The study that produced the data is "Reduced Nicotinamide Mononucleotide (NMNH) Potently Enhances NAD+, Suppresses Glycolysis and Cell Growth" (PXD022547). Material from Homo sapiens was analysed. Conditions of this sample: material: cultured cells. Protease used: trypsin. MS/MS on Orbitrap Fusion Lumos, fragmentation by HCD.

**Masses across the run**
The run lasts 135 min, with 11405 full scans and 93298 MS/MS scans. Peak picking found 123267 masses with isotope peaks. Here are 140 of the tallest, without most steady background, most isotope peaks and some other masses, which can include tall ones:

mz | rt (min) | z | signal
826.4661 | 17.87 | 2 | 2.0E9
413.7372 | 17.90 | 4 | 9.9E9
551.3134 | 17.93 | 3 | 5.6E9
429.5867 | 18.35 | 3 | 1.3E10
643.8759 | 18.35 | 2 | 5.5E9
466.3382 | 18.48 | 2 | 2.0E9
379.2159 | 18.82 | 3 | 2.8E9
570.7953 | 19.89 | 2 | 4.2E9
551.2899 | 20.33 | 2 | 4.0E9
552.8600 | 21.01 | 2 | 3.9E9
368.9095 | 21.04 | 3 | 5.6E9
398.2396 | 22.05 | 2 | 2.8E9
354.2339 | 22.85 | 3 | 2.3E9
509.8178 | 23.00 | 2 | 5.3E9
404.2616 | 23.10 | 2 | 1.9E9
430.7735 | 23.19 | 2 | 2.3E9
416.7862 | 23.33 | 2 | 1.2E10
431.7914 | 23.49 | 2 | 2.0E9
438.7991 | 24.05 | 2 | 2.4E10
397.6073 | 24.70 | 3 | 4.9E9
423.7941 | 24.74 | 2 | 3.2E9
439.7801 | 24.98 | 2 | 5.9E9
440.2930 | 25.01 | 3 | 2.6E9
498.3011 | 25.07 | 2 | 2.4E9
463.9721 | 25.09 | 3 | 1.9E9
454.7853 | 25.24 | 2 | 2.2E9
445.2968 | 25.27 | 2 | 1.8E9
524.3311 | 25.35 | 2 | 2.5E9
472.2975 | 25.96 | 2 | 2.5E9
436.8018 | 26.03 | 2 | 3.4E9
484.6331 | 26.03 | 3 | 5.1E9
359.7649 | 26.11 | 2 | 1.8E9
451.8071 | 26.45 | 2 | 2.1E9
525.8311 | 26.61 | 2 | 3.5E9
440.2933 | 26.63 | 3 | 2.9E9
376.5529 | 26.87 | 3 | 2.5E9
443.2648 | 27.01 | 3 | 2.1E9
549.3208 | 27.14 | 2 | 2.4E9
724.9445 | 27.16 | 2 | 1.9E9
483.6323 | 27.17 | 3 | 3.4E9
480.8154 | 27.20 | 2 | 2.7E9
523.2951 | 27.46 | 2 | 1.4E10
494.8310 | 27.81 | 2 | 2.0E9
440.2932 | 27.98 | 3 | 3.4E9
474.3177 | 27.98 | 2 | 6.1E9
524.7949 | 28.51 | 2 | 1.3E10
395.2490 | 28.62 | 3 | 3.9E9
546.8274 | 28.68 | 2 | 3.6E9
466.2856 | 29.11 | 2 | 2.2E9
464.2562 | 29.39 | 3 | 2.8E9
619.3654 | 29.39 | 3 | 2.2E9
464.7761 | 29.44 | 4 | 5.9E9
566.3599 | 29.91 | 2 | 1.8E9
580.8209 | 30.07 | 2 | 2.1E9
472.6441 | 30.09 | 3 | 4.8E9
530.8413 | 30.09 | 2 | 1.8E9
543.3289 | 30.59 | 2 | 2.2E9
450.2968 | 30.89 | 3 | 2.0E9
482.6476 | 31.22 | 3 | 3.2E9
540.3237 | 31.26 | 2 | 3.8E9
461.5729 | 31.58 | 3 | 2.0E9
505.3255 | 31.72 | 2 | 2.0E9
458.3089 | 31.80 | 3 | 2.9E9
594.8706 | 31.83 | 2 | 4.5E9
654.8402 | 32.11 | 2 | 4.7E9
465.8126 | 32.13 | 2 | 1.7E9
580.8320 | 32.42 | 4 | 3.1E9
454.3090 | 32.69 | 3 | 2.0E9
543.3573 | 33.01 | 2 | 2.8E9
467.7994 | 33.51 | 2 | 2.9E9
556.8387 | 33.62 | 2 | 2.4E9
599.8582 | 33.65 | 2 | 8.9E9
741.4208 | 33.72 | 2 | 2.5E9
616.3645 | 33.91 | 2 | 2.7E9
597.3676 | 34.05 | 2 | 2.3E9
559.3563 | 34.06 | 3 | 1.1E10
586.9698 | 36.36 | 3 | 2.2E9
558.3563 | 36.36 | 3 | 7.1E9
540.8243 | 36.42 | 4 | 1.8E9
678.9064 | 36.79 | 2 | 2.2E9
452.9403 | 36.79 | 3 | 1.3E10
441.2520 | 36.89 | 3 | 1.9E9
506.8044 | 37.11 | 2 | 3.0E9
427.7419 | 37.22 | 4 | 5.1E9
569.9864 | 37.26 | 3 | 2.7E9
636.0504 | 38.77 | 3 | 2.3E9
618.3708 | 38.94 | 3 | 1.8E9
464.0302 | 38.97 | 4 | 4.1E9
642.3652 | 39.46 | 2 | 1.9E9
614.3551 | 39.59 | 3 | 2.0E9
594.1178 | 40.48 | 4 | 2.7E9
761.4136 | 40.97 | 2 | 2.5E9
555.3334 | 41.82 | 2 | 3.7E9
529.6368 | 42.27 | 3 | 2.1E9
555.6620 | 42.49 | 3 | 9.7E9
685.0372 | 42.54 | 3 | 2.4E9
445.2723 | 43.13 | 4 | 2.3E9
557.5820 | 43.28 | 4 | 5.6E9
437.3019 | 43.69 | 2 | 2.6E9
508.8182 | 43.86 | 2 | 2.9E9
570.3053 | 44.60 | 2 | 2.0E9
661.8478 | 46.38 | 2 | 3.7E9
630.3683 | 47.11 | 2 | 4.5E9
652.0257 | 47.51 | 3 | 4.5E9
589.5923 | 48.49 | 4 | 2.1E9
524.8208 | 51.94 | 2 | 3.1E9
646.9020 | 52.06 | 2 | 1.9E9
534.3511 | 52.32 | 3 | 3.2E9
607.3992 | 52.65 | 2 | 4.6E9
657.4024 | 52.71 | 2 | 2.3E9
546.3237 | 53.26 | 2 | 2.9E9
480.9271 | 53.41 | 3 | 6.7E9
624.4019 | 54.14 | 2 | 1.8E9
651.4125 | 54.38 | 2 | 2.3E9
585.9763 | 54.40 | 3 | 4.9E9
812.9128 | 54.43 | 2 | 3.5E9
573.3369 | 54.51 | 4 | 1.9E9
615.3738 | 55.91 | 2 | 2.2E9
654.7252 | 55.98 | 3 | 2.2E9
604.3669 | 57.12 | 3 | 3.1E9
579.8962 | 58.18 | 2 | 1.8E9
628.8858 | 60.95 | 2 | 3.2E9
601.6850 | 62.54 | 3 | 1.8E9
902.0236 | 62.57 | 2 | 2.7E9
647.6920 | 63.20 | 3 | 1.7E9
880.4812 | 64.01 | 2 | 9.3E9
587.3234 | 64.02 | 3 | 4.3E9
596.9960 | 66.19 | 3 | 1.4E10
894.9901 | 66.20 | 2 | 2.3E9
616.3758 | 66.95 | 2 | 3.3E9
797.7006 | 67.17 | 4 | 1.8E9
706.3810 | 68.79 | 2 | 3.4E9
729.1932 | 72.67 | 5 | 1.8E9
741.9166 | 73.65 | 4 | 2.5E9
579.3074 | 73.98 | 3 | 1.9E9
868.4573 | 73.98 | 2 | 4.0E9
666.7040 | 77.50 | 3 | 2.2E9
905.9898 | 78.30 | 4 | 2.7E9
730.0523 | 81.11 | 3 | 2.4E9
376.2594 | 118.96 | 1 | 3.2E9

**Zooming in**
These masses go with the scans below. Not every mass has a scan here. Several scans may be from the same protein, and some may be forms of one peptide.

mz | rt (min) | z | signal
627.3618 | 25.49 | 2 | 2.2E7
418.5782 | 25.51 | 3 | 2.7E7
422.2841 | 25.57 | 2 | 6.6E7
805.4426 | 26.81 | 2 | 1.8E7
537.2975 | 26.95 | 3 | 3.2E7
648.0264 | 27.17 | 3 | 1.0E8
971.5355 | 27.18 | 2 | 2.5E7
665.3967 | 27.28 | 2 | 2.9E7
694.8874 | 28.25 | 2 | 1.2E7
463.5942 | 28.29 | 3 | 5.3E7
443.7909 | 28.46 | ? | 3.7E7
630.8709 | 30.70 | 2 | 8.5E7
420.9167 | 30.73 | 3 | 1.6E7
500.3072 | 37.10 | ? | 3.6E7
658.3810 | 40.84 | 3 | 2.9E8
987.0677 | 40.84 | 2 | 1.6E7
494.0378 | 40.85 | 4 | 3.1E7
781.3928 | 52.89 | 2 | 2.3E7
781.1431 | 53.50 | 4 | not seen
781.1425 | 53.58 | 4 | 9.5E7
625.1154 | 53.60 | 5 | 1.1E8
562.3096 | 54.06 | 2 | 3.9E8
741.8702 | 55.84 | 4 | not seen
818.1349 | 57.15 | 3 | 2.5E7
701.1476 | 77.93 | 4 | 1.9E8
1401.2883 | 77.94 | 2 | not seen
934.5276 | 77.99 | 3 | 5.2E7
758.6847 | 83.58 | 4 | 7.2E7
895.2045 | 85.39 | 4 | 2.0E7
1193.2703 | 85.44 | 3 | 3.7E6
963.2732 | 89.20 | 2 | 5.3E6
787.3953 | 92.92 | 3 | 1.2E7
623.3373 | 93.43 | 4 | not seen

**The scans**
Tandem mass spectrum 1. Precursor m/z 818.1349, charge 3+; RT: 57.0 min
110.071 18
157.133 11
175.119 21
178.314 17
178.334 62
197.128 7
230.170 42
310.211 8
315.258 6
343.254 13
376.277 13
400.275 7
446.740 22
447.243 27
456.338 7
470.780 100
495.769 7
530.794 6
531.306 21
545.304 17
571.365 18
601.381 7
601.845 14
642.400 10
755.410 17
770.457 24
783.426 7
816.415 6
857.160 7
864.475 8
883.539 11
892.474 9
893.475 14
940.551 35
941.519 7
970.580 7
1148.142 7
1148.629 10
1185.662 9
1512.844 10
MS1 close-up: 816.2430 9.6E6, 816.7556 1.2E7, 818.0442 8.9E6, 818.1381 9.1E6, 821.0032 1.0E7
What it could be: {"(+229.16)-LLDAQLSTGGIVDPSK(+229.16)SHR": "99%"}
From: Plectin (PLEC, Q15149)
Explained peaks: 110.071 [Imm-H] | 175.119 [y1] | 230.170 [tag ion] | 315.258 [a1] | 343.254 [b1] | 456.338 [b2] | 470.780 [y6^2] | 571.365 [b3] | 642.400 [b4] | 770.457 [b5] | 883.539 [b6] | 940.551 [y6] | 941.519 [y16^2] | 970.580 [b7] | 1185.662 [b10] | 1512.844 [b13]

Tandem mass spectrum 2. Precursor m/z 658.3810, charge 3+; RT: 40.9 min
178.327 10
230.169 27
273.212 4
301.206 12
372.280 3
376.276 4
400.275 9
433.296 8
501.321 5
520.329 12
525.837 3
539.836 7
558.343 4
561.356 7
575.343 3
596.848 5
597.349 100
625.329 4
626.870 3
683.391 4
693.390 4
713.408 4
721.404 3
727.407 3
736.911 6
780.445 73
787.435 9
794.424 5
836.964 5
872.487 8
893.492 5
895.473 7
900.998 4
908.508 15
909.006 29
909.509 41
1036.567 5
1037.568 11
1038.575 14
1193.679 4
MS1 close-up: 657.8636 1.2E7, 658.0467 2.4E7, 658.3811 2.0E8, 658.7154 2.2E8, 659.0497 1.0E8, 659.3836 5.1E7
What it could be: {"(+229.16)-AVTGYK(+229.16)DPYSGK(+229.16)": "99%"}
From: Plectin (PLEC, Q15149)
Explained peaks: 230.169 [tag ion] | 273.212 [a1] | 301.206 [b1] | 372.280 [a2] | 376.276 [y1] | 400.275 [b2] | 433.296 [y2] | 501.321 [b3] | 520.329 [y3] | 539.836 [b6^2] | 558.343 [b4] | 597.349 [b7^2] | 626.870 [y7^2] | 683.391 [y4] | 721.404 [b5] | 727.407 [b9^2] | 736.911 [y9^2] | 780.445 [y5] | 787.435 [y10^2] | 836.964 [y11^2] | 895.473 [y6] | 1193.679 [b7]

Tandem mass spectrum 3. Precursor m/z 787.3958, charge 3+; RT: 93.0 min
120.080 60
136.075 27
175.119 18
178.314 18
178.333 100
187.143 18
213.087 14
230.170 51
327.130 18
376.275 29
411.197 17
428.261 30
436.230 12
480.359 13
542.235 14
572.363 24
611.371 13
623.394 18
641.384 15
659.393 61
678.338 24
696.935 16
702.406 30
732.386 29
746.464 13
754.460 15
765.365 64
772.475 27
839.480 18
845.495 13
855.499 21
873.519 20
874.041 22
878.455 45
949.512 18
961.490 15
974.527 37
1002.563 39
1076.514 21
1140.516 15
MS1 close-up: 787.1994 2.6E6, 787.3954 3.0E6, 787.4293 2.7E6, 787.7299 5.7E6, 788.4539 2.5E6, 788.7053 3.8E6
What it could be: {"(+229.16)-AGTLSITEFADM(+15.99)LSGNAGGFR": "99%"}
From: Plectin (PLEC, Q15149)
Explained peaks: 120.080 [Imm-F] | 175.119 [y1] | 230.170 [tag ion] | 436.230 [y4] | 572.363 [b4] | 641.384 [b5-H2O] | 659.393 [b5] | 678.338 [y7] | 754.460 [b6-H2O] | 765.365 [y8] | 772.475 [b6] | 855.499 [b7-H2O] | 873.519 [b7] | 878.455 [y9] | 961.490 [y10-CH4SO] | 1002.563 [b8] | 1076.514 [y11-CH4SO] | 1140.516 [y11]

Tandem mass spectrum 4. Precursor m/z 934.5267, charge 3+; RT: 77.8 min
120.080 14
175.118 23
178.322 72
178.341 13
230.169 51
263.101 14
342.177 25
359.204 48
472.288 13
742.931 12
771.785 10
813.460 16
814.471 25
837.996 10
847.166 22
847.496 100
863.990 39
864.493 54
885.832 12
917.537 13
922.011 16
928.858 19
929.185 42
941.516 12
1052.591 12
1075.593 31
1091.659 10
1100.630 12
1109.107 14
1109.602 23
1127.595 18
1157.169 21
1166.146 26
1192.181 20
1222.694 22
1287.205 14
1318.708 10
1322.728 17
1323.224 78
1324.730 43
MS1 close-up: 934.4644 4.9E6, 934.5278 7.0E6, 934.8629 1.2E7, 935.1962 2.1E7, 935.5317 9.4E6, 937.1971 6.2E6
What it could be: {"FDVQLK(+229.16)DLEK(+229.16)WQNNLLPSR": "98%"}
From: Small ribosomal subunit protein uS8 (RPS15A, P62244)
Explained peaks: 120.080 [Imm-F] | 175.118 [y1] | 230.169 [tag ion] | 263.101 [b2] | 342.177 [y3-NH3] | 359.204 [y3] | 472.288 [y4] | 742.931 [y10^2] | 813.460 [y7] | 837.996 [b10^2] | 847.166 [y17^3] | 863.990 [y12^2] | 864.493 [y12^2 isotope] | 928.858 [prec-NH3^3] | 929.185 [prec-NH3^3 isotope] | 941.516 [y8] | 1075.593 [b7] | 1109.107 [b14^2] | 1109.602 [b14^2 isotope] | 1127.595 [y9]

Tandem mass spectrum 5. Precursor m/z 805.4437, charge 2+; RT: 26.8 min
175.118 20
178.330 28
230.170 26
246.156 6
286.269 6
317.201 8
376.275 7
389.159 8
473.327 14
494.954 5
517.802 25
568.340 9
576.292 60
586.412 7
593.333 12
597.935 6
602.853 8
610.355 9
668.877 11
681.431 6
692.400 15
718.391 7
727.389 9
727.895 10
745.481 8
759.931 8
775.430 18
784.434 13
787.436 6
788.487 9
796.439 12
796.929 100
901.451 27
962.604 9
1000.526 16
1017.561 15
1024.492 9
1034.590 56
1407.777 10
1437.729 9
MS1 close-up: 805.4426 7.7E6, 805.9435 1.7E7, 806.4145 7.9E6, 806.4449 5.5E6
What it could be: {"(+229.16)-SHRVPLDVAC(+57.02)AR": "99%"}
From: Plectin (PLEC, Q15149)
Explained peaks: 175.118 [y1] | 230.170 [tag ion] | 246.156 [y2] | 317.201 [b1] | 389.159 [y3-NH3] | 517.802 [b7^2] | 576.292 [y5] | 593.333 [b3-NH3] | 602.853 [b9^2] | 610.355 [b3] | 692.400 [b4-NH3] | 718.391 [b11^2] | 788.487 [b5-H2O] | 796.439 [prec-H2O^2] | 796.929 [prec-NH3^2] | 901.451 [y8] | 1000.526 [y9] | 1017.561 [b7-NH3] | 1034.590 [b7]

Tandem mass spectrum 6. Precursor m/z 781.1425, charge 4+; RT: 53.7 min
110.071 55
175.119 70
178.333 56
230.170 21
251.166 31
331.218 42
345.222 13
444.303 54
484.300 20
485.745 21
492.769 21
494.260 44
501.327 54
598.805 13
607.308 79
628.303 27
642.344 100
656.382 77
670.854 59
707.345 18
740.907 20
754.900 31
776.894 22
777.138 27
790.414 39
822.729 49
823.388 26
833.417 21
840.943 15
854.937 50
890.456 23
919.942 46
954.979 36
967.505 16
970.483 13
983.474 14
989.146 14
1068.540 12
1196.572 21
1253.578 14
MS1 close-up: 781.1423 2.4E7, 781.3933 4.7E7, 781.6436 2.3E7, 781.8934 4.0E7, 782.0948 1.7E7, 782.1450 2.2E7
What it could be: {"(+229.16)-TLPN(+0.98)GRDALDGPAAEAEPEHSFDGLRR": "95%"}
From: Plectin (PLEC, Q15149)
Explained peaks: 110.071 [Imm-H] | 175.119 [y1] | 230.170 [tag ion] | 251.166 [y4^2] | 331.218 [b1] | 444.303 [b2] | 484.300 [y4-NH3] | 485.745 [y8-NH3^2] | 492.769 [b7^2] | 494.260 [y8^2] | 501.327 [y4] | 607.308 [y10^2] | 642.344 [b10^2] | 656.382 [b4] | 670.854 [b11^2] | 707.345 [y12^2] | 754.900 [b13^2] | 790.414 [b14^2] | 822.729 [y23^3] | 854.937 [b15^2] | 890.456 [b16^2] | 919.942 [y17^2] | 954.979 [b17^2] | 967.505 [b7-NH3] | 970.483 [y8-NH3] | 1196.572 [y10-NH3]

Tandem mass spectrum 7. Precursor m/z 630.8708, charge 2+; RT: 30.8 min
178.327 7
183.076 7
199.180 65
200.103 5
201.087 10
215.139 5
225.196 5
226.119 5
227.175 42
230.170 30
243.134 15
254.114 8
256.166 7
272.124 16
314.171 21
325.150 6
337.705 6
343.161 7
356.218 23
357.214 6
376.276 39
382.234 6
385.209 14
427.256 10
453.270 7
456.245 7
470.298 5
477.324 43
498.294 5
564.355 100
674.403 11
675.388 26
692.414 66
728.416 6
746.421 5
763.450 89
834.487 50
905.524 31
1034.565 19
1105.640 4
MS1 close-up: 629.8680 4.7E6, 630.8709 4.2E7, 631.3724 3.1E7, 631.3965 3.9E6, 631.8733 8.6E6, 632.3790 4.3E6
What it could be: {"LLEAAAQSTK(+229.16)": "99%"}
From: Plectin (PLEC, Q15149)
Explained peaks: 183.076 [internal EA-H2O] | 199.180 [a2] | 200.103 [internal AQ] | 201.087 [internal EA] | 215.139 [internal LE-CO] | 227.175 [b2] | 230.170 [tag ion] | 243.134 [internal LE] | 254.114 [internal EAA-H2O] | 272.124 [internal EAA] | 314.171 [internal LEA] | 343.161 [internal EAAA] | 356.218 [b3] | 376.276 [y1] | 385.209 [internal LEAA] | 427.256 [b4] | 453.270 [y7^2] | 470.298 [a5] | 477.324 [y2] | 498.294 [b5] | 564.355 [y3] | 674.403 [y4-H2O] | 675.388 [y4-NH3] | 692.414 [y4] | 746.421 [y5-NH3] | 763.450 [y5] | 834.487 [y6] | 905.524 [y7] | 1034.565 [y8]

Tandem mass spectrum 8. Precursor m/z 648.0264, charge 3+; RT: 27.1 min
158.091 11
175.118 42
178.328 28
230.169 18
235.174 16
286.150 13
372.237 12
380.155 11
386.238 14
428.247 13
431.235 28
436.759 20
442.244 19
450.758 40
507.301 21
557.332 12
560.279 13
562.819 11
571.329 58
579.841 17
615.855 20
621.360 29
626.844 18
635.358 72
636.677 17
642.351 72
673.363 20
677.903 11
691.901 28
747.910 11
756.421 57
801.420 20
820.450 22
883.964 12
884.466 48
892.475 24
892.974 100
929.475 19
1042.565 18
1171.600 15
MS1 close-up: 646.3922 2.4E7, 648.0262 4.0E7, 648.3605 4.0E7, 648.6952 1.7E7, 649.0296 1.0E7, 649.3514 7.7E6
What it could be: {"RK(+229.16)QEELQQLEQQR": "99%"}
From: Plectin (PLEC, Q15149)
Explained peaks: 158.091 [y1-NH3] | 175.118 [y1] | 230.169 [tag ion] | 286.150 [y2-NH3] | 386.238 [b4^2] | 431.235 [y3] | 442.244 [b5-NH3^2] | 450.758 [b5^2] | 507.301 [b6^2] | 560.279 [y4] | 562.819 [b7-NH3^2] | 571.329 [b7^2] | 626.844 [b8-NH3^2] | 635.358 [b8^2] | 642.351 [prec-NH3^3] | 673.363 [y5] | 691.901 [b9^2] | 747.910 [b10-NH3^2] | 756.421 [b10^2] | 801.420 [y6] | 820.450 [b11^2] | 929.475 [y7] | 1042.565 [y8] | 1171.600 [y9]

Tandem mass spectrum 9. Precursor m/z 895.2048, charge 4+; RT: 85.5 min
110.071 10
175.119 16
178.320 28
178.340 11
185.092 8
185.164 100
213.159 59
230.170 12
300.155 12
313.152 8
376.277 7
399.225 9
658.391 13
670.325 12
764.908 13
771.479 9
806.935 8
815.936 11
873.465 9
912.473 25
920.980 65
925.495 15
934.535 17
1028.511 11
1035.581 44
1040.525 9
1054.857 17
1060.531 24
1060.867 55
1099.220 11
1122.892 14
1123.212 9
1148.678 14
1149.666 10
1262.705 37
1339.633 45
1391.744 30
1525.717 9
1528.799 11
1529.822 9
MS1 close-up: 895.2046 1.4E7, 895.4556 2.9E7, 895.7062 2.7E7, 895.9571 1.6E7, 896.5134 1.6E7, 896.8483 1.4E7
What it could be: {"VLADPSDDTK(+229.16)GFFDPNTHENLTYLQLLER": "90%"}
From: Plectin (PLEC, Q15149)
Explained peaks: 110.071 [Imm-H] | 175.119 [y1] | 185.092 [internal PS] | 185.164 [a2] | 213.159 [b2] | 230.170 [tag ion] | 300.155 [internal LAD] | 313.152 [internal PNT] | 399.225 [b4] | 658.391 [y5] | 764.908 [y12^2] | 771.479 [y6] | 912.473 [y15-NH3^2] | 920.980 [y15^2] | 934.535 [y7] | 1035.581 [y8] | 1060.531 [y25^3] | 1060.867 [y25^3 isotope] | 1148.678 [y9] | 1262.705 [y10] | 1391.744 [y11] | 1528.799 [y12]

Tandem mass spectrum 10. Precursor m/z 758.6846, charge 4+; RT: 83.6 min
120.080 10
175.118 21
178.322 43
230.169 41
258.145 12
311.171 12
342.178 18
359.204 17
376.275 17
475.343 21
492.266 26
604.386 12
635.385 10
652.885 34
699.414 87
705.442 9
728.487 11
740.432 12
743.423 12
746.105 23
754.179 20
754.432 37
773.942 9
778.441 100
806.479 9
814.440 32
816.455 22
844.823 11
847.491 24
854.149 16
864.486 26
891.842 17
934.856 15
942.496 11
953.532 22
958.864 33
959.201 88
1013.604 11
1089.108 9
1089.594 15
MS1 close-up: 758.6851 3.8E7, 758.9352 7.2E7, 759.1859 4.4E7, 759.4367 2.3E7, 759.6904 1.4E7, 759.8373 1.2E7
What it could be: {"(+229.16)-FDVQLK(+229.16)DLEK(+229.16)WQN(+0.98)NLLPSR": "98%"}
From: Small ribosomal subunit protein uS8 (RPS15A, P62244)
Explained peaks: 120.080 [Imm-F] | 175.118 [y1] | 230.169 [tag ion] | 342.178 [y3-NH3] | 359.204 [y3] | 492.266 [b2] | 635.385 [b10^3] | 652.885 [b7^2] | 699.414 [y6] | 743.423 [y10^2] | 754.179 [prec-H2O^4] | 754.432 [prec-NH3^4] | 773.942 [b9^2] | 778.441 [b13^3] | 814.440 [y7] | 816.455 [b14^3] | 847.491 [y17^3] | 854.149 [b15^3] | 864.486 [y12^2] | 891.842 [b16^3] | 942.496 [y8]

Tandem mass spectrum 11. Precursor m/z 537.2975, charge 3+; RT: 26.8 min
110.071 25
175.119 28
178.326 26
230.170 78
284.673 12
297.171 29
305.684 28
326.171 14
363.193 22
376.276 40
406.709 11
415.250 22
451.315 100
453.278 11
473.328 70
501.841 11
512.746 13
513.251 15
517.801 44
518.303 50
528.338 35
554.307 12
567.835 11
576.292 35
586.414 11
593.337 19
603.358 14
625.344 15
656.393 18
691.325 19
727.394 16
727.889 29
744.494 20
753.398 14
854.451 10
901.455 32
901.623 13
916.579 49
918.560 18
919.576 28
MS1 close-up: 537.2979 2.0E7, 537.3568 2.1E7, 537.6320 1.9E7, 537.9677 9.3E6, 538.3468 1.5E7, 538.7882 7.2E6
Same neutral mass as scan 5, at another charge and at about the same time. Shared peaks include scan 5's b7^2, y1, y5 and y8.
What it could be: {"(+229.16)-SHRVPLDVAC(+57.02)AR": "90%"}
From: Plectin (PLEC, Q15149)
Explained peaks: 110.071 [Imm-H] | 175.119 [y1] | 230.170 [tag ion] | 297.171 [b3-NH3^2] | 305.684 [b3^2] | 326.171 [internal PLD] | 517.801 [b7^2] | 518.303 [b7^2 isotope] | 576.292 [y5] | 593.337 [b3-NH3] | 691.325 [y6] | 901.455 [y8] | 919.576 [b6]

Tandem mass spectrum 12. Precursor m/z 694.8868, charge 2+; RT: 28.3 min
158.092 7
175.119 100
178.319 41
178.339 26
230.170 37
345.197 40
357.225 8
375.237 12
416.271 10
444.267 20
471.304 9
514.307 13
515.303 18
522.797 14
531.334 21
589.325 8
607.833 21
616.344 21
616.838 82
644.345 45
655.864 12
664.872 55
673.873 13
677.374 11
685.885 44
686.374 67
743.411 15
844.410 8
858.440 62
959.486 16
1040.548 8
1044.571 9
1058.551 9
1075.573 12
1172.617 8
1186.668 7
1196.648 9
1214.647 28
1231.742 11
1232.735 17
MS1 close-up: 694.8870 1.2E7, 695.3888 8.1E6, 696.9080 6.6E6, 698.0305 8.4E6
What it could be: {"(+229.16)-DVAEVDTVRR": "99%"}
From: Plectin (PLEC, Q15149)
Explained peaks: 158.092 [y1-NH3] | 175.119 [y1] | 230.170 [tag ion] | 345.197 [b1] | 357.225 [internal TVR] | 416.271 [a2] | 444.267 [b2] | 514.307 [y4-NH3] | 515.303 [b3] | 522.797 [y9^2] | 531.334 [y4] | 607.833 [b9^2] | 644.345 [b4] | 685.885 [prec-H2O^2] | 686.374 [prec-NH3^2] | 743.411 [b5] | 858.440 [b6] | 959.486 [b7] | 1040.548 [b8-H2O] | 1044.571 [y9] | 1058.551 [b8] | 1186.668 [a9] | 1196.648 [b9-H2O] | 1214.647 [b9]

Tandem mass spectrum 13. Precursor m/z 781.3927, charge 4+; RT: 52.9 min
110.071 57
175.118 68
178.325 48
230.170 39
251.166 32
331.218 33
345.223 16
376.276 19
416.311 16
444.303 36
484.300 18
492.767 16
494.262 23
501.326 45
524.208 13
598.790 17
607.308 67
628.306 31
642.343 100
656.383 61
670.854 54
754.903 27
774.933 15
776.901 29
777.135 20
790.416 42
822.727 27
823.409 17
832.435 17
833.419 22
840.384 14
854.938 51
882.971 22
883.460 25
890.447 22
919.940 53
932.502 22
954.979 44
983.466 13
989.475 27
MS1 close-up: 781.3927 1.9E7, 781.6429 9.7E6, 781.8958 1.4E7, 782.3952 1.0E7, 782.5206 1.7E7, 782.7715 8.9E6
What it could be: {"(+229.16)-TLPN(+0.98)GRDALDGPAAEAEPEHSFDGLRR selected as M+1": "80%"}
From: Plectin (PLEC, Q15149), if the peptide is right
Explained peaks: 110.071 [Imm-H] | 175.118 [y1] | 230.170 [tag ion] | 251.166 [y4^2] | 331.218 [b1] | 416.311 [a2] | 444.303 [b2] | 484.300 [y4-NH3] | 492.767 [b7^2] | 494.262 [y8^2] | 501.326 [y4] | 598.790 [y10-NH3^2] | 607.308 [y10^2] | 642.343 [b10^2] | 656.383 [b4] | 670.854 [b11^2] | 754.903 [b13^2] | 790.416 [b14^2] | 822.727 [y23^3] | 832.435 [y7-H2O] | 833.419 [y7-NH3] | 854.938 [b15^2] | 890.447 [b16^2] | 919.940 [y17^2] | 954.979 [b17^2]

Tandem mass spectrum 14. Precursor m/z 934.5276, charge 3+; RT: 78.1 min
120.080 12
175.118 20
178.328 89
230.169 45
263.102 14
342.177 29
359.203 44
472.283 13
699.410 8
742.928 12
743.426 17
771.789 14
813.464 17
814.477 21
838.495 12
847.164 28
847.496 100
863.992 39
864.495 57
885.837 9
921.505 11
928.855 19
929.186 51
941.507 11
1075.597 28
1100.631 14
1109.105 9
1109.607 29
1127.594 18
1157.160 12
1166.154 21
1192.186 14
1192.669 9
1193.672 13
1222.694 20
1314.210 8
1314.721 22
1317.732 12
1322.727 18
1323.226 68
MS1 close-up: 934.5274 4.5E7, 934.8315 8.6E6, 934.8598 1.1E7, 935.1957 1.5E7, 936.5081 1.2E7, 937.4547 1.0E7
Same precursor as scan 4 and at about the same time. Shared peaks include that scan's y3, y4, y7, y8, y9, y10^2, y12^2 and y17^3.
What it could be: {"FDVQLK(+229.16)DLEK(+229.16)WQNNLLPSR": "99%"}
From: Small ribosomal subunit protein uS8 (RPS15A, P62244)
Explained peaks: 120.080 [Imm-F] | 175.118 [y1] | 230.169 [tag ion] | 263.102 [b2] | 342.177 [y3-NH3] | 359.203 [y3] | 472.283 [y4] | 699.410 [y6] | 742.928 [y10^2] | 743.426 [y10^2 isotope] | 813.464 [y7] | 847.164 [y17^3] | 863.992 [y12^2] | 864.495 [y12^2 isotope] | 921.505 [y13^2] | 928.855 [prec-NH3^3] | 929.186 [prec-NH3^3 isotope] | 941.507 [y8] | 1075.597 [b7] | 1109.105 [b14^2] | 1127.594 [y9] | 1317.732 [b9]

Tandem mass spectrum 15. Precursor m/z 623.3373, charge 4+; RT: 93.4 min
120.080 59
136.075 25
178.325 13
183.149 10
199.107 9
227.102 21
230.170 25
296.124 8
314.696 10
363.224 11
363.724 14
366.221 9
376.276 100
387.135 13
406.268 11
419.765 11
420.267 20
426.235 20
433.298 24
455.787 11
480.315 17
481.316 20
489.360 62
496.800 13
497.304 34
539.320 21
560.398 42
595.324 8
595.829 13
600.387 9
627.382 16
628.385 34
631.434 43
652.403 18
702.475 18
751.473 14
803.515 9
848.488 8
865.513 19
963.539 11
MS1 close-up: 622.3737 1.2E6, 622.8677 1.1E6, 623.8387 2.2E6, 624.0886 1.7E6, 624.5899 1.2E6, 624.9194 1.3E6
What it could be: {"SPQLILVNMASFPEC(+57.02)TAAAIK(+229.16)": "99%"}
From: Ribosome-recycling factor, mitochondrial (MRRF, Q96E11)
Explained peaks: 120.080 [Imm-F] | 199.107 [internal PE-CO] | 227.102 [internal PE] | 230.170 [tag ion] | 296.124 [b3-NH3] | 376.276 [y1] | 387.135 [internal PEC(+57.02)] | 426.235 [b4] | 489.360 [y2] | 539.320 [b5] | 560.398 [y3] | 595.324 [y9^2] | 631.434 [y4] | 652.403 [b6] | 702.475 [y5] | 751.473 [b7] | 803.515 [y6] | 848.488 [b8-NH3] | 865.513 [b8]

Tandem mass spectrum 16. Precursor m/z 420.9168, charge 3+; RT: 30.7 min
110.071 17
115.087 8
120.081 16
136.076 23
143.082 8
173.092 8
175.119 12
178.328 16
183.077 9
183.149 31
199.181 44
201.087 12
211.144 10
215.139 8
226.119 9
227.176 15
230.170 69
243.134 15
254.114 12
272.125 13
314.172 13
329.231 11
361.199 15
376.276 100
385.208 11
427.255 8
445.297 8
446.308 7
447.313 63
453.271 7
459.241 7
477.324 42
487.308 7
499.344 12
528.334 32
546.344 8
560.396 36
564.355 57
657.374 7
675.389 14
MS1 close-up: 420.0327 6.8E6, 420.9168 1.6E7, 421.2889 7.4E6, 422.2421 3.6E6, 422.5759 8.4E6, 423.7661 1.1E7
Same neutral mass as scan 7, at another charge and at about the same time. The peaks in common include that scan's b2, b4, y1, y2, y3 and y7^2.
What it could be: {"LLEAAAQSTK(+229.16)": "99%"}
From: Plectin (PLEC, Q15149)
Explained peaks: 199.181 [a2] | 227.176 [b2] | 230.170 [tag ion] | 254.114 [internal EAA-H2O] | 272.125 [internal EAA] | 314.172 [internal LEA] | 376.276 [y1] | 385.208 [internal LEAA] | 427.255 [b4] | 453.271 [y7^2] | 477.324 [y2] | 546.344 [y3-H2O] | 564.355 [y3] | 675.389 [y4-NH3]

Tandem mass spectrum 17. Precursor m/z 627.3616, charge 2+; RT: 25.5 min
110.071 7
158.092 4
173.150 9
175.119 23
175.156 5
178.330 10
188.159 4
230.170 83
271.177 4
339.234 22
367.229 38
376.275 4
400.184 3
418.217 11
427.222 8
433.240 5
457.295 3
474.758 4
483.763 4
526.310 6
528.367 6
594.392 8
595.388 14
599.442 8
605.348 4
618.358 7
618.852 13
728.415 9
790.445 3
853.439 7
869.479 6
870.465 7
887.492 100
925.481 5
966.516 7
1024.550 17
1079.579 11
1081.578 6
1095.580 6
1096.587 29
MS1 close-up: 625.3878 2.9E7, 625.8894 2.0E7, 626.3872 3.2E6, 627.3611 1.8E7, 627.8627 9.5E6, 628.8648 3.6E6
What it could be: {"(+229.16)-HPSTNSLLR": "99%"}
From: NADH dehydrogenase [ubiquinone] 1 alpha subcomplex assembly factor 4 (NDUFAF4, Q9P032)
Explained peaks: 110.071 [Imm-H] | 158.092 [y1-NH3] | 175.119 [y1] | 230.170 [tag ion] | 271.177 [y2-NH3] | 339.234 [a1] | 367.229 [b1] | 400.184 [internal PSTN] | 418.217 [b6-H2O^2] | 427.222 [b6^2] | 474.758 [b7-H2O^2] | 483.763 [b7^2] | 618.358 [prec-H2O^2] | 618.852 [prec-NH3^2] | 790.445 [y7] | 853.439 [b6] | 869.479 [y8-H2O] | 870.465 [y8-NH3] | 887.492 [y8] | 966.516 [b7]

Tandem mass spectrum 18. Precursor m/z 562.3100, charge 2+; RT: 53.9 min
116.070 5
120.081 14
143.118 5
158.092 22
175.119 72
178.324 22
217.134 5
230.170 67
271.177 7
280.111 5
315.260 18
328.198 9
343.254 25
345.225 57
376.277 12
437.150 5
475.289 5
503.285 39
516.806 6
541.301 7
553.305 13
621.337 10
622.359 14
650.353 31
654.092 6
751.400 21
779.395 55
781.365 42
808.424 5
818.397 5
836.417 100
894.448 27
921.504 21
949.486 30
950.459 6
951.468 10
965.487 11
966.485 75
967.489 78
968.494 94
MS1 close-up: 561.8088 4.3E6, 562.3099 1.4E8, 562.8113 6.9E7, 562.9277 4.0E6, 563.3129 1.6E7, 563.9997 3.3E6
What it could be: {"(+229.16)-LC(+57.02)FEGLR": "99%"}
From: Plectin (PLEC, Q15149)
Explained peaks: 120.081 [Imm-F] | 158.092 [y1-NH3] | 175.119 [y1] | 230.170 [tag ion] | 271.177 [y2-NH3] | 315.260 [a1] | 328.198 [y3-NH3] | 343.254 [b1] | 345.225 [y3] | 437.150 [internal C(+57.02)FE] | 475.289 [a2] | 503.285 [b2] | 553.305 [prec-H2O^2] | 621.337 [y5] | 622.359 [a3] | 650.353 [b3] | 751.400 [a4] | 779.395 [b4] | 781.365 [y6] | 808.424 [a5] | 836.417 [b5]

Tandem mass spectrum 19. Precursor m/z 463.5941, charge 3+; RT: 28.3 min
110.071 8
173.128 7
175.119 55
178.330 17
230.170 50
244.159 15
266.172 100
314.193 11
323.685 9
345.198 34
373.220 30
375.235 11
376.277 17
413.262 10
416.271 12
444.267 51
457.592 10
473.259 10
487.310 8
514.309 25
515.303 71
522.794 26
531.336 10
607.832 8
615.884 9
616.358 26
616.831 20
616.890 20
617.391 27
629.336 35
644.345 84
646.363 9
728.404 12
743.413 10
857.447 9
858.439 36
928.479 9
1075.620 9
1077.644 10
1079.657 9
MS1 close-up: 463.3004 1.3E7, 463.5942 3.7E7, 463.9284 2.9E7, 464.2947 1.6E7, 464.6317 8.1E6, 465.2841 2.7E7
Same neutral mass as scan 12, in a different charge state and at about the same time. Recurring here: scan 12's b3, b4, b5, b6, b9^2, y1, y4 and y9^2.
What it could be: {"(+229.16)-DVAEVDTVRR": "99%"}
From: Plectin (PLEC, Q15149)
Explained peaks: 175.119 [y1] | 230.170 [tag ion] | 266.172 [y4^2] | 314.193 [y2-NH3] | 323.685 [y5^2] | 345.198 [b1] | 373.220 [y6^2] | 413.262 [y3-NH3] | 416.271 [a2] | 444.267 [b2] | 457.592 [prec-H2O^3] | 473.259 [y8^2] | 487.310 [a3] | 514.309 [y4-NH3] | 515.303 [b3] | 522.794 [y9^2] | 531.336 [y4] | 607.832 [b9^2] | 629.336 [y5-NH3] | 644.345 [b4] | 646.363 [y5] | 728.404 [y6-NH3] | 743.413 [b5] | 857.447 [y7-NH3] | 858.439 [b6] | 928.479 [y8-NH3]

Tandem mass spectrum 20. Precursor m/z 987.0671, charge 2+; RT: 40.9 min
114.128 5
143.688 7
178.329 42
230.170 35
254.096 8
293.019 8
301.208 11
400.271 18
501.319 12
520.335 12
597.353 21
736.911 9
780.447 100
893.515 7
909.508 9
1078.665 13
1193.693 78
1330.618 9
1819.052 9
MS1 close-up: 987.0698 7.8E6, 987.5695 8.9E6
The same neutral mass as scan 2, in a different charge state and at about the same time. Shared peaks include that scan's b1, b2, b3, b7, b7^2, y3, y5 and y9^2.
What it could be: {"(+229.16)-AVTGYK(+229.16)DPYSGK(+229.16)": "99%"}
From: Plectin (PLEC, Q15149)
Explained peaks: 230.170 [tag ion] | 301.208 [b1] | 400.271 [b2] | 501.319 [b3] | 520.335 [y3] | 597.353 [b7^2] | 736.911 [y9^2] | 780.447 [y5] | 1078.665 [b6] | 1193.693 [b7]

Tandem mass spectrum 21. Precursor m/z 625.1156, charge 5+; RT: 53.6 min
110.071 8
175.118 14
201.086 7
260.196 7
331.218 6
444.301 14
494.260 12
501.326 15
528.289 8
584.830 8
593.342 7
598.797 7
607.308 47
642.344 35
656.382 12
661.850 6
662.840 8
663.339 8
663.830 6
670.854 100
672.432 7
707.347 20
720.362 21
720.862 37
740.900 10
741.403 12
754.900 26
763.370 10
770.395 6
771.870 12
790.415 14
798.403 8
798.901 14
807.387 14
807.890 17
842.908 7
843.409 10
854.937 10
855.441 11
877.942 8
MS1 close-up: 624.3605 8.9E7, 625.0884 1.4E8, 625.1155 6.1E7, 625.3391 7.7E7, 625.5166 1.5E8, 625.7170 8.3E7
Same neutral mass as scan 6, at another charge and at about the same time. Shared peaks include scan 6's b13^2, b14^2, b15^2, y1, y4, y8^2, y10^2 and y12^2.
What it could be: {"(+229.16)-TLPN(+0.98)GRDALDGPAAEAEPEHSFDGLRR": "95%"}
From: Plectin (PLEC, Q15149)
Explained peaks: 110.071 [Imm-H] | 175.118 [y1] | 201.086 [internal AE] | 331.218 [b1] | 444.301 [b2] | 494.260 [y8^2] | 501.326 [y4] | 528.289 [b8^2] | 584.830 [b9^2] | 598.797 [y10-NH3^2] | 607.308 [y10^2] | 642.344 [b10^2] | 656.382 [b4] | 661.850 [b11-H2O^2] | 670.854 [b11^2] | 707.347 [y12^2] | 754.900 [b13^2] | 771.870 [y13^2] | 790.415 [b14^2] | 807.387 [y14^2] | 807.890 [y14^2 isotope] | 842.908 [y15^2] | 843.409 [y15^2 isotope] | 854.937 [b15^2] | 855.441 [b15^2 isotope]

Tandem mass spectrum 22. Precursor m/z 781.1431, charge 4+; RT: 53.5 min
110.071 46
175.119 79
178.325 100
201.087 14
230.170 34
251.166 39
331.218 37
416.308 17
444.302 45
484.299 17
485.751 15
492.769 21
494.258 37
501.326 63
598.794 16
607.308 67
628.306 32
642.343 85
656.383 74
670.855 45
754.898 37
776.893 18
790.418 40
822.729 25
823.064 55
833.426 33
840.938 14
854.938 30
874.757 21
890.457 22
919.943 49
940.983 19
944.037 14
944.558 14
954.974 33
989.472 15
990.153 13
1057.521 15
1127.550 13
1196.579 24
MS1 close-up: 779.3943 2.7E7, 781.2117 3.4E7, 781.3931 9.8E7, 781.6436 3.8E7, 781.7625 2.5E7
Same neutral mass as scan 21, at another charge and at about the same time. The peaks in common include scan 21's b11^2, b13^2, b14^2, b15^2, y1, y4, y8^2 and y10^2.
What it could be: {"(+229.16)-TLPN(+0.98)GRDALDGPAAEAEPEHSFDGLRR": "95%"}
From: Plectin (PLEC, Q15149)
Explained peaks: 110.071 [Imm-H] | 175.119 [y1] | 201.087 [internal AE] | 230.170 [tag ion] | 251.166 [y4^2] | 331.218 [b1] | 416.308 [a2] | 444.302 [b2] | 484.299 [y4-NH3] | 485.751 [y8-NH3^2] | 492.769 [b7^2] | 494.258 [y8^2] | 501.326 [y4] | 598.794 [y10-NH3^2] | 607.308 [y10^2] | 642.343 [b10^2] | 656.383 [b4] | 670.855 [b11^2] | 754.898 [b13^2] | 776.893 [prec-NH3^4] | 790.418 [b14^2] | 822.729 [y23^3] | 823.064 [y23^3 isotope] | 833.426 [y7-NH3] | 854.938 [b15^2] | 890.457 [b16^2] | 919.943 [y17^2] | 954.974 [b17^2] | 1127.550 [b20-H2O^2] | 1196.579 [y10-NH3]

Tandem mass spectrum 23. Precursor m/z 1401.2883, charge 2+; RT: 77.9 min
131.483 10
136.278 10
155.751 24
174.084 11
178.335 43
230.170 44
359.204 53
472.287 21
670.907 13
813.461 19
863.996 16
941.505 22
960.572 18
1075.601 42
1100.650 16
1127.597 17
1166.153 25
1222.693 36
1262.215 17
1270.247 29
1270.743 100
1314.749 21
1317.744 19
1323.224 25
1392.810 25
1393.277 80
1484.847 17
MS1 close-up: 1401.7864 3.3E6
Same neutral mass as scan 14, at another charge and at about the same time. Recurring here: scan 14's b7, y3, y4, y7, y8, y9 and y12^2.
What it could be: {"FDVQLK(+229.16)DLEK(+229.16)WQNNLLPSR": "99%"}
From: Small ribosomal subunit protein uS8 (RPS15A, P62244)
Explained peaks: 230.170 [tag ion] | 359.204 [y3] | 472.287 [y4] | 813.461 [y7] | 863.996 [y12^2] | 941.505 [y8] | 960.572 [b6] | 1075.601 [b7] | 1127.597 [y9] | 1262.215 [b17-NH3^2] | 1270.247 [y17^2] | 1484.847 [y10]

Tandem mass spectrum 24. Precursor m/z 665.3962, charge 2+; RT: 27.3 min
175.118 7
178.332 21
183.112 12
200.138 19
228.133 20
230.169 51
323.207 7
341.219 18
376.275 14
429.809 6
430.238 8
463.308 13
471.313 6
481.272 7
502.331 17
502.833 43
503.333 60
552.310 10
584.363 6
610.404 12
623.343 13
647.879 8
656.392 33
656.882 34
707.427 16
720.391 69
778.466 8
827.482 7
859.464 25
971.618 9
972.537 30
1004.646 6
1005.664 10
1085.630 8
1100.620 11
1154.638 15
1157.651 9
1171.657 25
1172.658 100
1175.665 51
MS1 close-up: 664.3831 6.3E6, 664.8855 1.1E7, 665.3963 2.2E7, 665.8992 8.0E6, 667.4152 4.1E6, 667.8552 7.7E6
What it could be: {"QVLIRPC(+57.02)SK(+229.16)": "99%"}
From: Small ribosomal subunit protein uS8 (RPS15A, P62244)
Explained peaks: 200.138 [a2] | 228.133 [b2] | 230.169 [tag ion] | 323.207 [b3-H2O] | 341.219 [b3] | 376.275 [y1] | 430.238 [y5-NH3^2] | 463.308 [y2] | 610.404 [b5] | 623.343 [y3] | 656.392 [prec-H2O^2] | 656.882 [prec-NH3^2] | 720.391 [y4] | 859.464 [y5-NH3] | 1085.630 [y7-NH3]

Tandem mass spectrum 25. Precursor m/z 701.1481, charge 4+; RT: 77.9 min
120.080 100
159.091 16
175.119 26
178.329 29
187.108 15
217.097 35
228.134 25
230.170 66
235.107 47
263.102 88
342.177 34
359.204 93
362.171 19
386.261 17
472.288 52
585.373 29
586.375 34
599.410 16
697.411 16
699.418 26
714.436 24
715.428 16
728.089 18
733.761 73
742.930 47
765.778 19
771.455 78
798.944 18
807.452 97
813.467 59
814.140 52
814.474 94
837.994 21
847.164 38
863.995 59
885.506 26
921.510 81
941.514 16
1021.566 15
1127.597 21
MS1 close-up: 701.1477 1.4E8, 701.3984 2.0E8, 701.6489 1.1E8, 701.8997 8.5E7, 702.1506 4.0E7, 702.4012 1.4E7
The same neutral mass as scan 23, at another charge and at about the same time. The peaks in common include scan 23's y3, y4, y8, y9 and y12^2.
What it could be: {"FDVQLK(+229.16)DLEK(+229.16)WQNNLLPSR": "99%"}
From: Small ribosomal subunit protein uS8 (RPS15A, P62244)
Explained peaks: 120.080 [Imm-F] | 159.091 [Imm-W] | 175.119 [y1] | 228.134 [y4-NH3^2] | 230.170 [tag ion] | 235.107 [a2] | 263.102 [b2] | 342.177 [y3-NH3] | 359.204 [y3] | 362.171 [b3] | 472.288 [y4] | 585.373 [y5] | 586.375 [internal LK(+229.16)D] | 599.410 [internal QLK(+229.16)] | 699.418 [y6] | 714.436 [internal QLK(+229.16)D] | 733.761 [y14^3] | 742.930 [y10^2] | 771.455 [y15^3] | 798.944 [y11-NH3^2] | 807.452 [y11^2] | 814.140 [y16^3] | 814.474 [y16^3 isotope] | 837.994 [b10^2] | 847.164 [y17^3] | 863.995 [y12^2] | 885.506 [y18^3] | 921.510 [y13^2] | 941.514 [y8] | 1127.597 [y9]

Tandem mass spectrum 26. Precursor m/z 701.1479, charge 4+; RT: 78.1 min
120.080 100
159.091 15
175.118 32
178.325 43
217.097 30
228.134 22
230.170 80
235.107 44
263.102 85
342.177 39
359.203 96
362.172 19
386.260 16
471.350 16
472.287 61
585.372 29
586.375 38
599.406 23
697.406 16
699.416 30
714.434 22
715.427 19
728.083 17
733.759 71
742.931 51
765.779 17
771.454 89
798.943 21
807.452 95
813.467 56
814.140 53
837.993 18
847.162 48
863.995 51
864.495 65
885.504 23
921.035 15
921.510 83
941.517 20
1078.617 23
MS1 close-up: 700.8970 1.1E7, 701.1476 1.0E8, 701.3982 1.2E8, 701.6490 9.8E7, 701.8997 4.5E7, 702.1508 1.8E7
The same neutral mass as scan 23, at another charge and at about the same time. Shared peaks include that scan's y3, y4, y8 and y12^2.
What it could be: {"FDVQLK(+229.16)DLEK(+229.16)WQNNLLPSR": "99%"}
From: Small ribosomal subunit protein uS8 (RPS15A, P62244)
Explained peaks: 120.080 [Imm-F] | 159.091 [Imm-W] | 175.118 [y1] | 228.134 [y4-NH3^2] | 230.170 [tag ion] | 235.107 [a2] | 263.102 [b2] | 342.177 [y3-NH3] | 359.203 [y3] | 362.172 [b3] | 471.350 [internal LK(+229.16)] | 472.287 [y4] | 585.372 [y5] | 586.375 [internal LK(+229.16)D] | 599.406 [internal QLK(+229.16)] | 699.416 [y6] | 714.434 [internal QLK(+229.16)D] | 733.759 [y14^3] | 742.931 [y10^2] | 771.454 [y15^3] | 798.943 [y11-NH3^2] | 807.452 [y11^2] | 814.140 [y16^3] | 837.993 [b10^2] | 847.162 [y17^3] | 863.995 [y12^2] | 864.495 [y12^2 isotope] | 885.504 [y18^3] | 921.510 [y13^2] | 941.517 [y8]

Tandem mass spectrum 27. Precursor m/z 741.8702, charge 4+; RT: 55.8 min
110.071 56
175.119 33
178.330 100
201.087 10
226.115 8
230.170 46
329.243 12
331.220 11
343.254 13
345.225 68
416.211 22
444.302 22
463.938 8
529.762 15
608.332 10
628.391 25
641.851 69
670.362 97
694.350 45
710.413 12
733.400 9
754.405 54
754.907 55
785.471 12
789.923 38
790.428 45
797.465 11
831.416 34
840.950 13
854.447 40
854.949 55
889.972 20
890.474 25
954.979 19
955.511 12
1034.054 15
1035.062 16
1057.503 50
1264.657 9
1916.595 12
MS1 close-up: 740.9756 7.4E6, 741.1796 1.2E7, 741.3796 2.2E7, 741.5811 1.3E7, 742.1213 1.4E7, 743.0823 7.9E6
Relative to scan 6, the neutral mass is about 157.09 Da lighter. The peaks in common include scan 6's b1, b2 and y1.
What it could be: {"(+229.16)-TLPNGRDALDGPAAEAEPEHSFDGLR": "99%"}
From: Plectin (PLEC, Q15149)
Explained peaks: 110.071 [Imm-H] | 175.119 [y1] | 201.087 [internal AE] | 230.170 [tag ion] | 331.220 [b1] | 345.225 [y3] | 416.211 [y7^2] | 444.302 [b2] | 641.851 [b10^2] | 670.362 [b11^2] | 694.350 [y6] | 754.405 [b13^2] | 754.907 [b13^2 isotope] | 789.923 [b14^2] | 790.428 [b14^2 isotope] | 831.416 [y7] | 854.447 [b15^2] | 854.949 [b15^2 isotope] | 889.972 [b16^2] | 890.474 [b16^2 isotope] | 1057.503 [y9]

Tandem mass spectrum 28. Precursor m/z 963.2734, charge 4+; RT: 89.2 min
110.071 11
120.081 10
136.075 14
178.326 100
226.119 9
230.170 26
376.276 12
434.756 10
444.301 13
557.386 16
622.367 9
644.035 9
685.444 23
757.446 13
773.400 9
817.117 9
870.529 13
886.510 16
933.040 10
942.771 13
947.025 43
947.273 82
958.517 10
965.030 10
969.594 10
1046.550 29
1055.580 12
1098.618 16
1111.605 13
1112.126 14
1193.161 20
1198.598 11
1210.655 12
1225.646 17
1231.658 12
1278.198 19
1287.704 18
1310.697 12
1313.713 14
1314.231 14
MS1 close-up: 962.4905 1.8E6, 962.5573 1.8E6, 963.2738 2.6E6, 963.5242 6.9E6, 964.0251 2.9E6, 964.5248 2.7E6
What it could be: {"(+229.16)-TLLQGSGC(+57.02)LAGIYLEDTK(+229.16)EK(+229.16)VSIYEAM(+15.99)R selected as M+1": "90%"}
From: Plectin (PLEC, Q15149)
Explained peaks: 136.075 [Imm-Y] | 230.170 [tag ion] | 444.301 [b2] | 557.386 [b3] | 685.444 [b4] | 817.117 [y16^3] | 886.510 [b7] | 947.025 [prec-CH4SO^4] | 947.273 [prec-CH4SO^4 isotope] | 958.517 [prec-H2O^4] | 965.030 [y12^2] | 1046.550 [b8] | 1055.580 [b23^3] | 1225.646 [b27^3] | 1287.704 [b11]

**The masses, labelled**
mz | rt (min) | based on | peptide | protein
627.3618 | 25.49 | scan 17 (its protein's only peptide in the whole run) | (+229.16)-HPSTNSLLR | NDUFAF4 (rests on one peptide)
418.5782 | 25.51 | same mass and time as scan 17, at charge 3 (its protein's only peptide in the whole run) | (+229.16)-HPSTNSLLR | NDUFAF4 (rests on one peptide)
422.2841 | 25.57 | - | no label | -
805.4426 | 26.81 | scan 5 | (+229.16)-SHRVPLDVAC(+57.02)AR | PLEC
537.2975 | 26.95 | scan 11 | (+229.16)-SHRVPLDVAC(+57.02)AR | PLEC
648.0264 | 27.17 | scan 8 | RK(+229.16)QEELQQLEQQR | PLEC
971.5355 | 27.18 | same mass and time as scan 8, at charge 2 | RK(+229.16)QEELQQLEQQR | PLEC
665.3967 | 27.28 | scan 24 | QVLIRPC(+57.02)SK(+229.16) | RPS15A
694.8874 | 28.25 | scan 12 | (+229.16)-DVAEVDTVRR | PLEC
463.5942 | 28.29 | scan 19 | (+229.16)-DVAEVDTVRR | PLEC
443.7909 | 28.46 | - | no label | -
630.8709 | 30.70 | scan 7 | LLEAAAQSTK(+229.16) | PLEC
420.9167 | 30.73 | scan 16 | LLEAAAQSTK(+229.16) | PLEC
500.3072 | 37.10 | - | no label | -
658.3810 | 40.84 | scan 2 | (+229.16)-AVTGYK(+229.16)DPYSGK(+229.16) | PLEC
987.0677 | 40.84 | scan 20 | (+229.16)-AVTGYK(+229.16)DPYSGK(+229.16) | PLEC
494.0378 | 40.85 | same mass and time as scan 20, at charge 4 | (+229.16)-AVTGYK(+229.16)DPYSGK(+229.16) | PLEC
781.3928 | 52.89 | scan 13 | (+229.16)-TLPN(+0.98)GRDALDGPAAEAEPEHSFDGLRR selected as M+1 (uncertain) | PLEC, if the peptide is right
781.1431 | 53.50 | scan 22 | (+229.16)-TLPN(+0.98)GRDALDGPAAEAEPEHSFDGLRR | PLEC
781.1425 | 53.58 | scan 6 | (+229.16)-TLPN(+0.98)GRDALDGPAAEAEPEHSFDGLRR | PLEC
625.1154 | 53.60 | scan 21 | (+229.16)-TLPN(+0.98)GRDALDGPAAEAEPEHSFDGLRR | PLEC
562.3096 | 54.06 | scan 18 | (+229.16)-LC(+57.02)FEGLR | PLEC
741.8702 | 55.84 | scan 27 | (+229.16)-TLPNGRDALDGPAAEAEPEHSFDGLR | PLEC
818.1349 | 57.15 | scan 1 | (+229.16)-LLDAQLSTGGIVDPSK(+229.16)SHR | PLEC
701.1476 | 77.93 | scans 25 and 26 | FDVQLK(+229.16)DLEK(+229.16)WQNNLLPSR | RPS15A
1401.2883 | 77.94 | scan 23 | FDVQLK(+229.16)DLEK(+229.16)WQNNLLPSR | RPS15A
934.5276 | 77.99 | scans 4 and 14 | FDVQLK(+229.16)DLEK(+229.16)WQNNLLPSR | RPS15A
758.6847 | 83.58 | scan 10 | (+229.16)-FDVQLK(+229.16)DLEK(+229.16)WQN(+0.98)NLLPSR | RPS15A
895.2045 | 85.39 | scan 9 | VLADPSDDTK(+229.16)GFFDPNTHENLTYLQLLER | PLEC
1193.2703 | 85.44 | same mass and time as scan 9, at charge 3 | VLADPSDDTK(+229.16)GFFDPNTHENLTYLQLLER | PLEC
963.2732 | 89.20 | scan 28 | (+229.16)-TLLQGSGC(+57.02)LAGIYLEDTK(+229.16)EK(+229.16)VSIYEAM(+15.99)R selected as M+1 | PLEC
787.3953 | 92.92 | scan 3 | (+229.16)-AGTLSITEFADM(+15.99)LSGNAGGFR | PLEC
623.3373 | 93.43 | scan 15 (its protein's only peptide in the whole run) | SPQLILVNMASFPEC(+57.02)TAAAIK(+229.16) | MRRF (rests on one peptide)

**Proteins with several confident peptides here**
- Scans 1, 2, 3, 5, 6, 7, 8, 9, 11, 12, 16, 18, 19, 20, 21, 22, 27 and 28: 12 peptides of Plectin (PLEC, Q15149). These scans cover residues 2705-2717, 2762-2788, 2979-3007, 3109-3115, 3146-3155, 3270-3297, 3486-3513, 4147-4158, 4361-4381 and 4600-4609 of its 4684 residues. Scan 13 may belong here too.
- Scans 4, 10, 14, 23, 24, 25 and 26: 2 peptides of Small ribosomal subunit protein uS8 (RPS15A, P62244). These scans cover residues 24-32 and 79-97 of its 130 residues.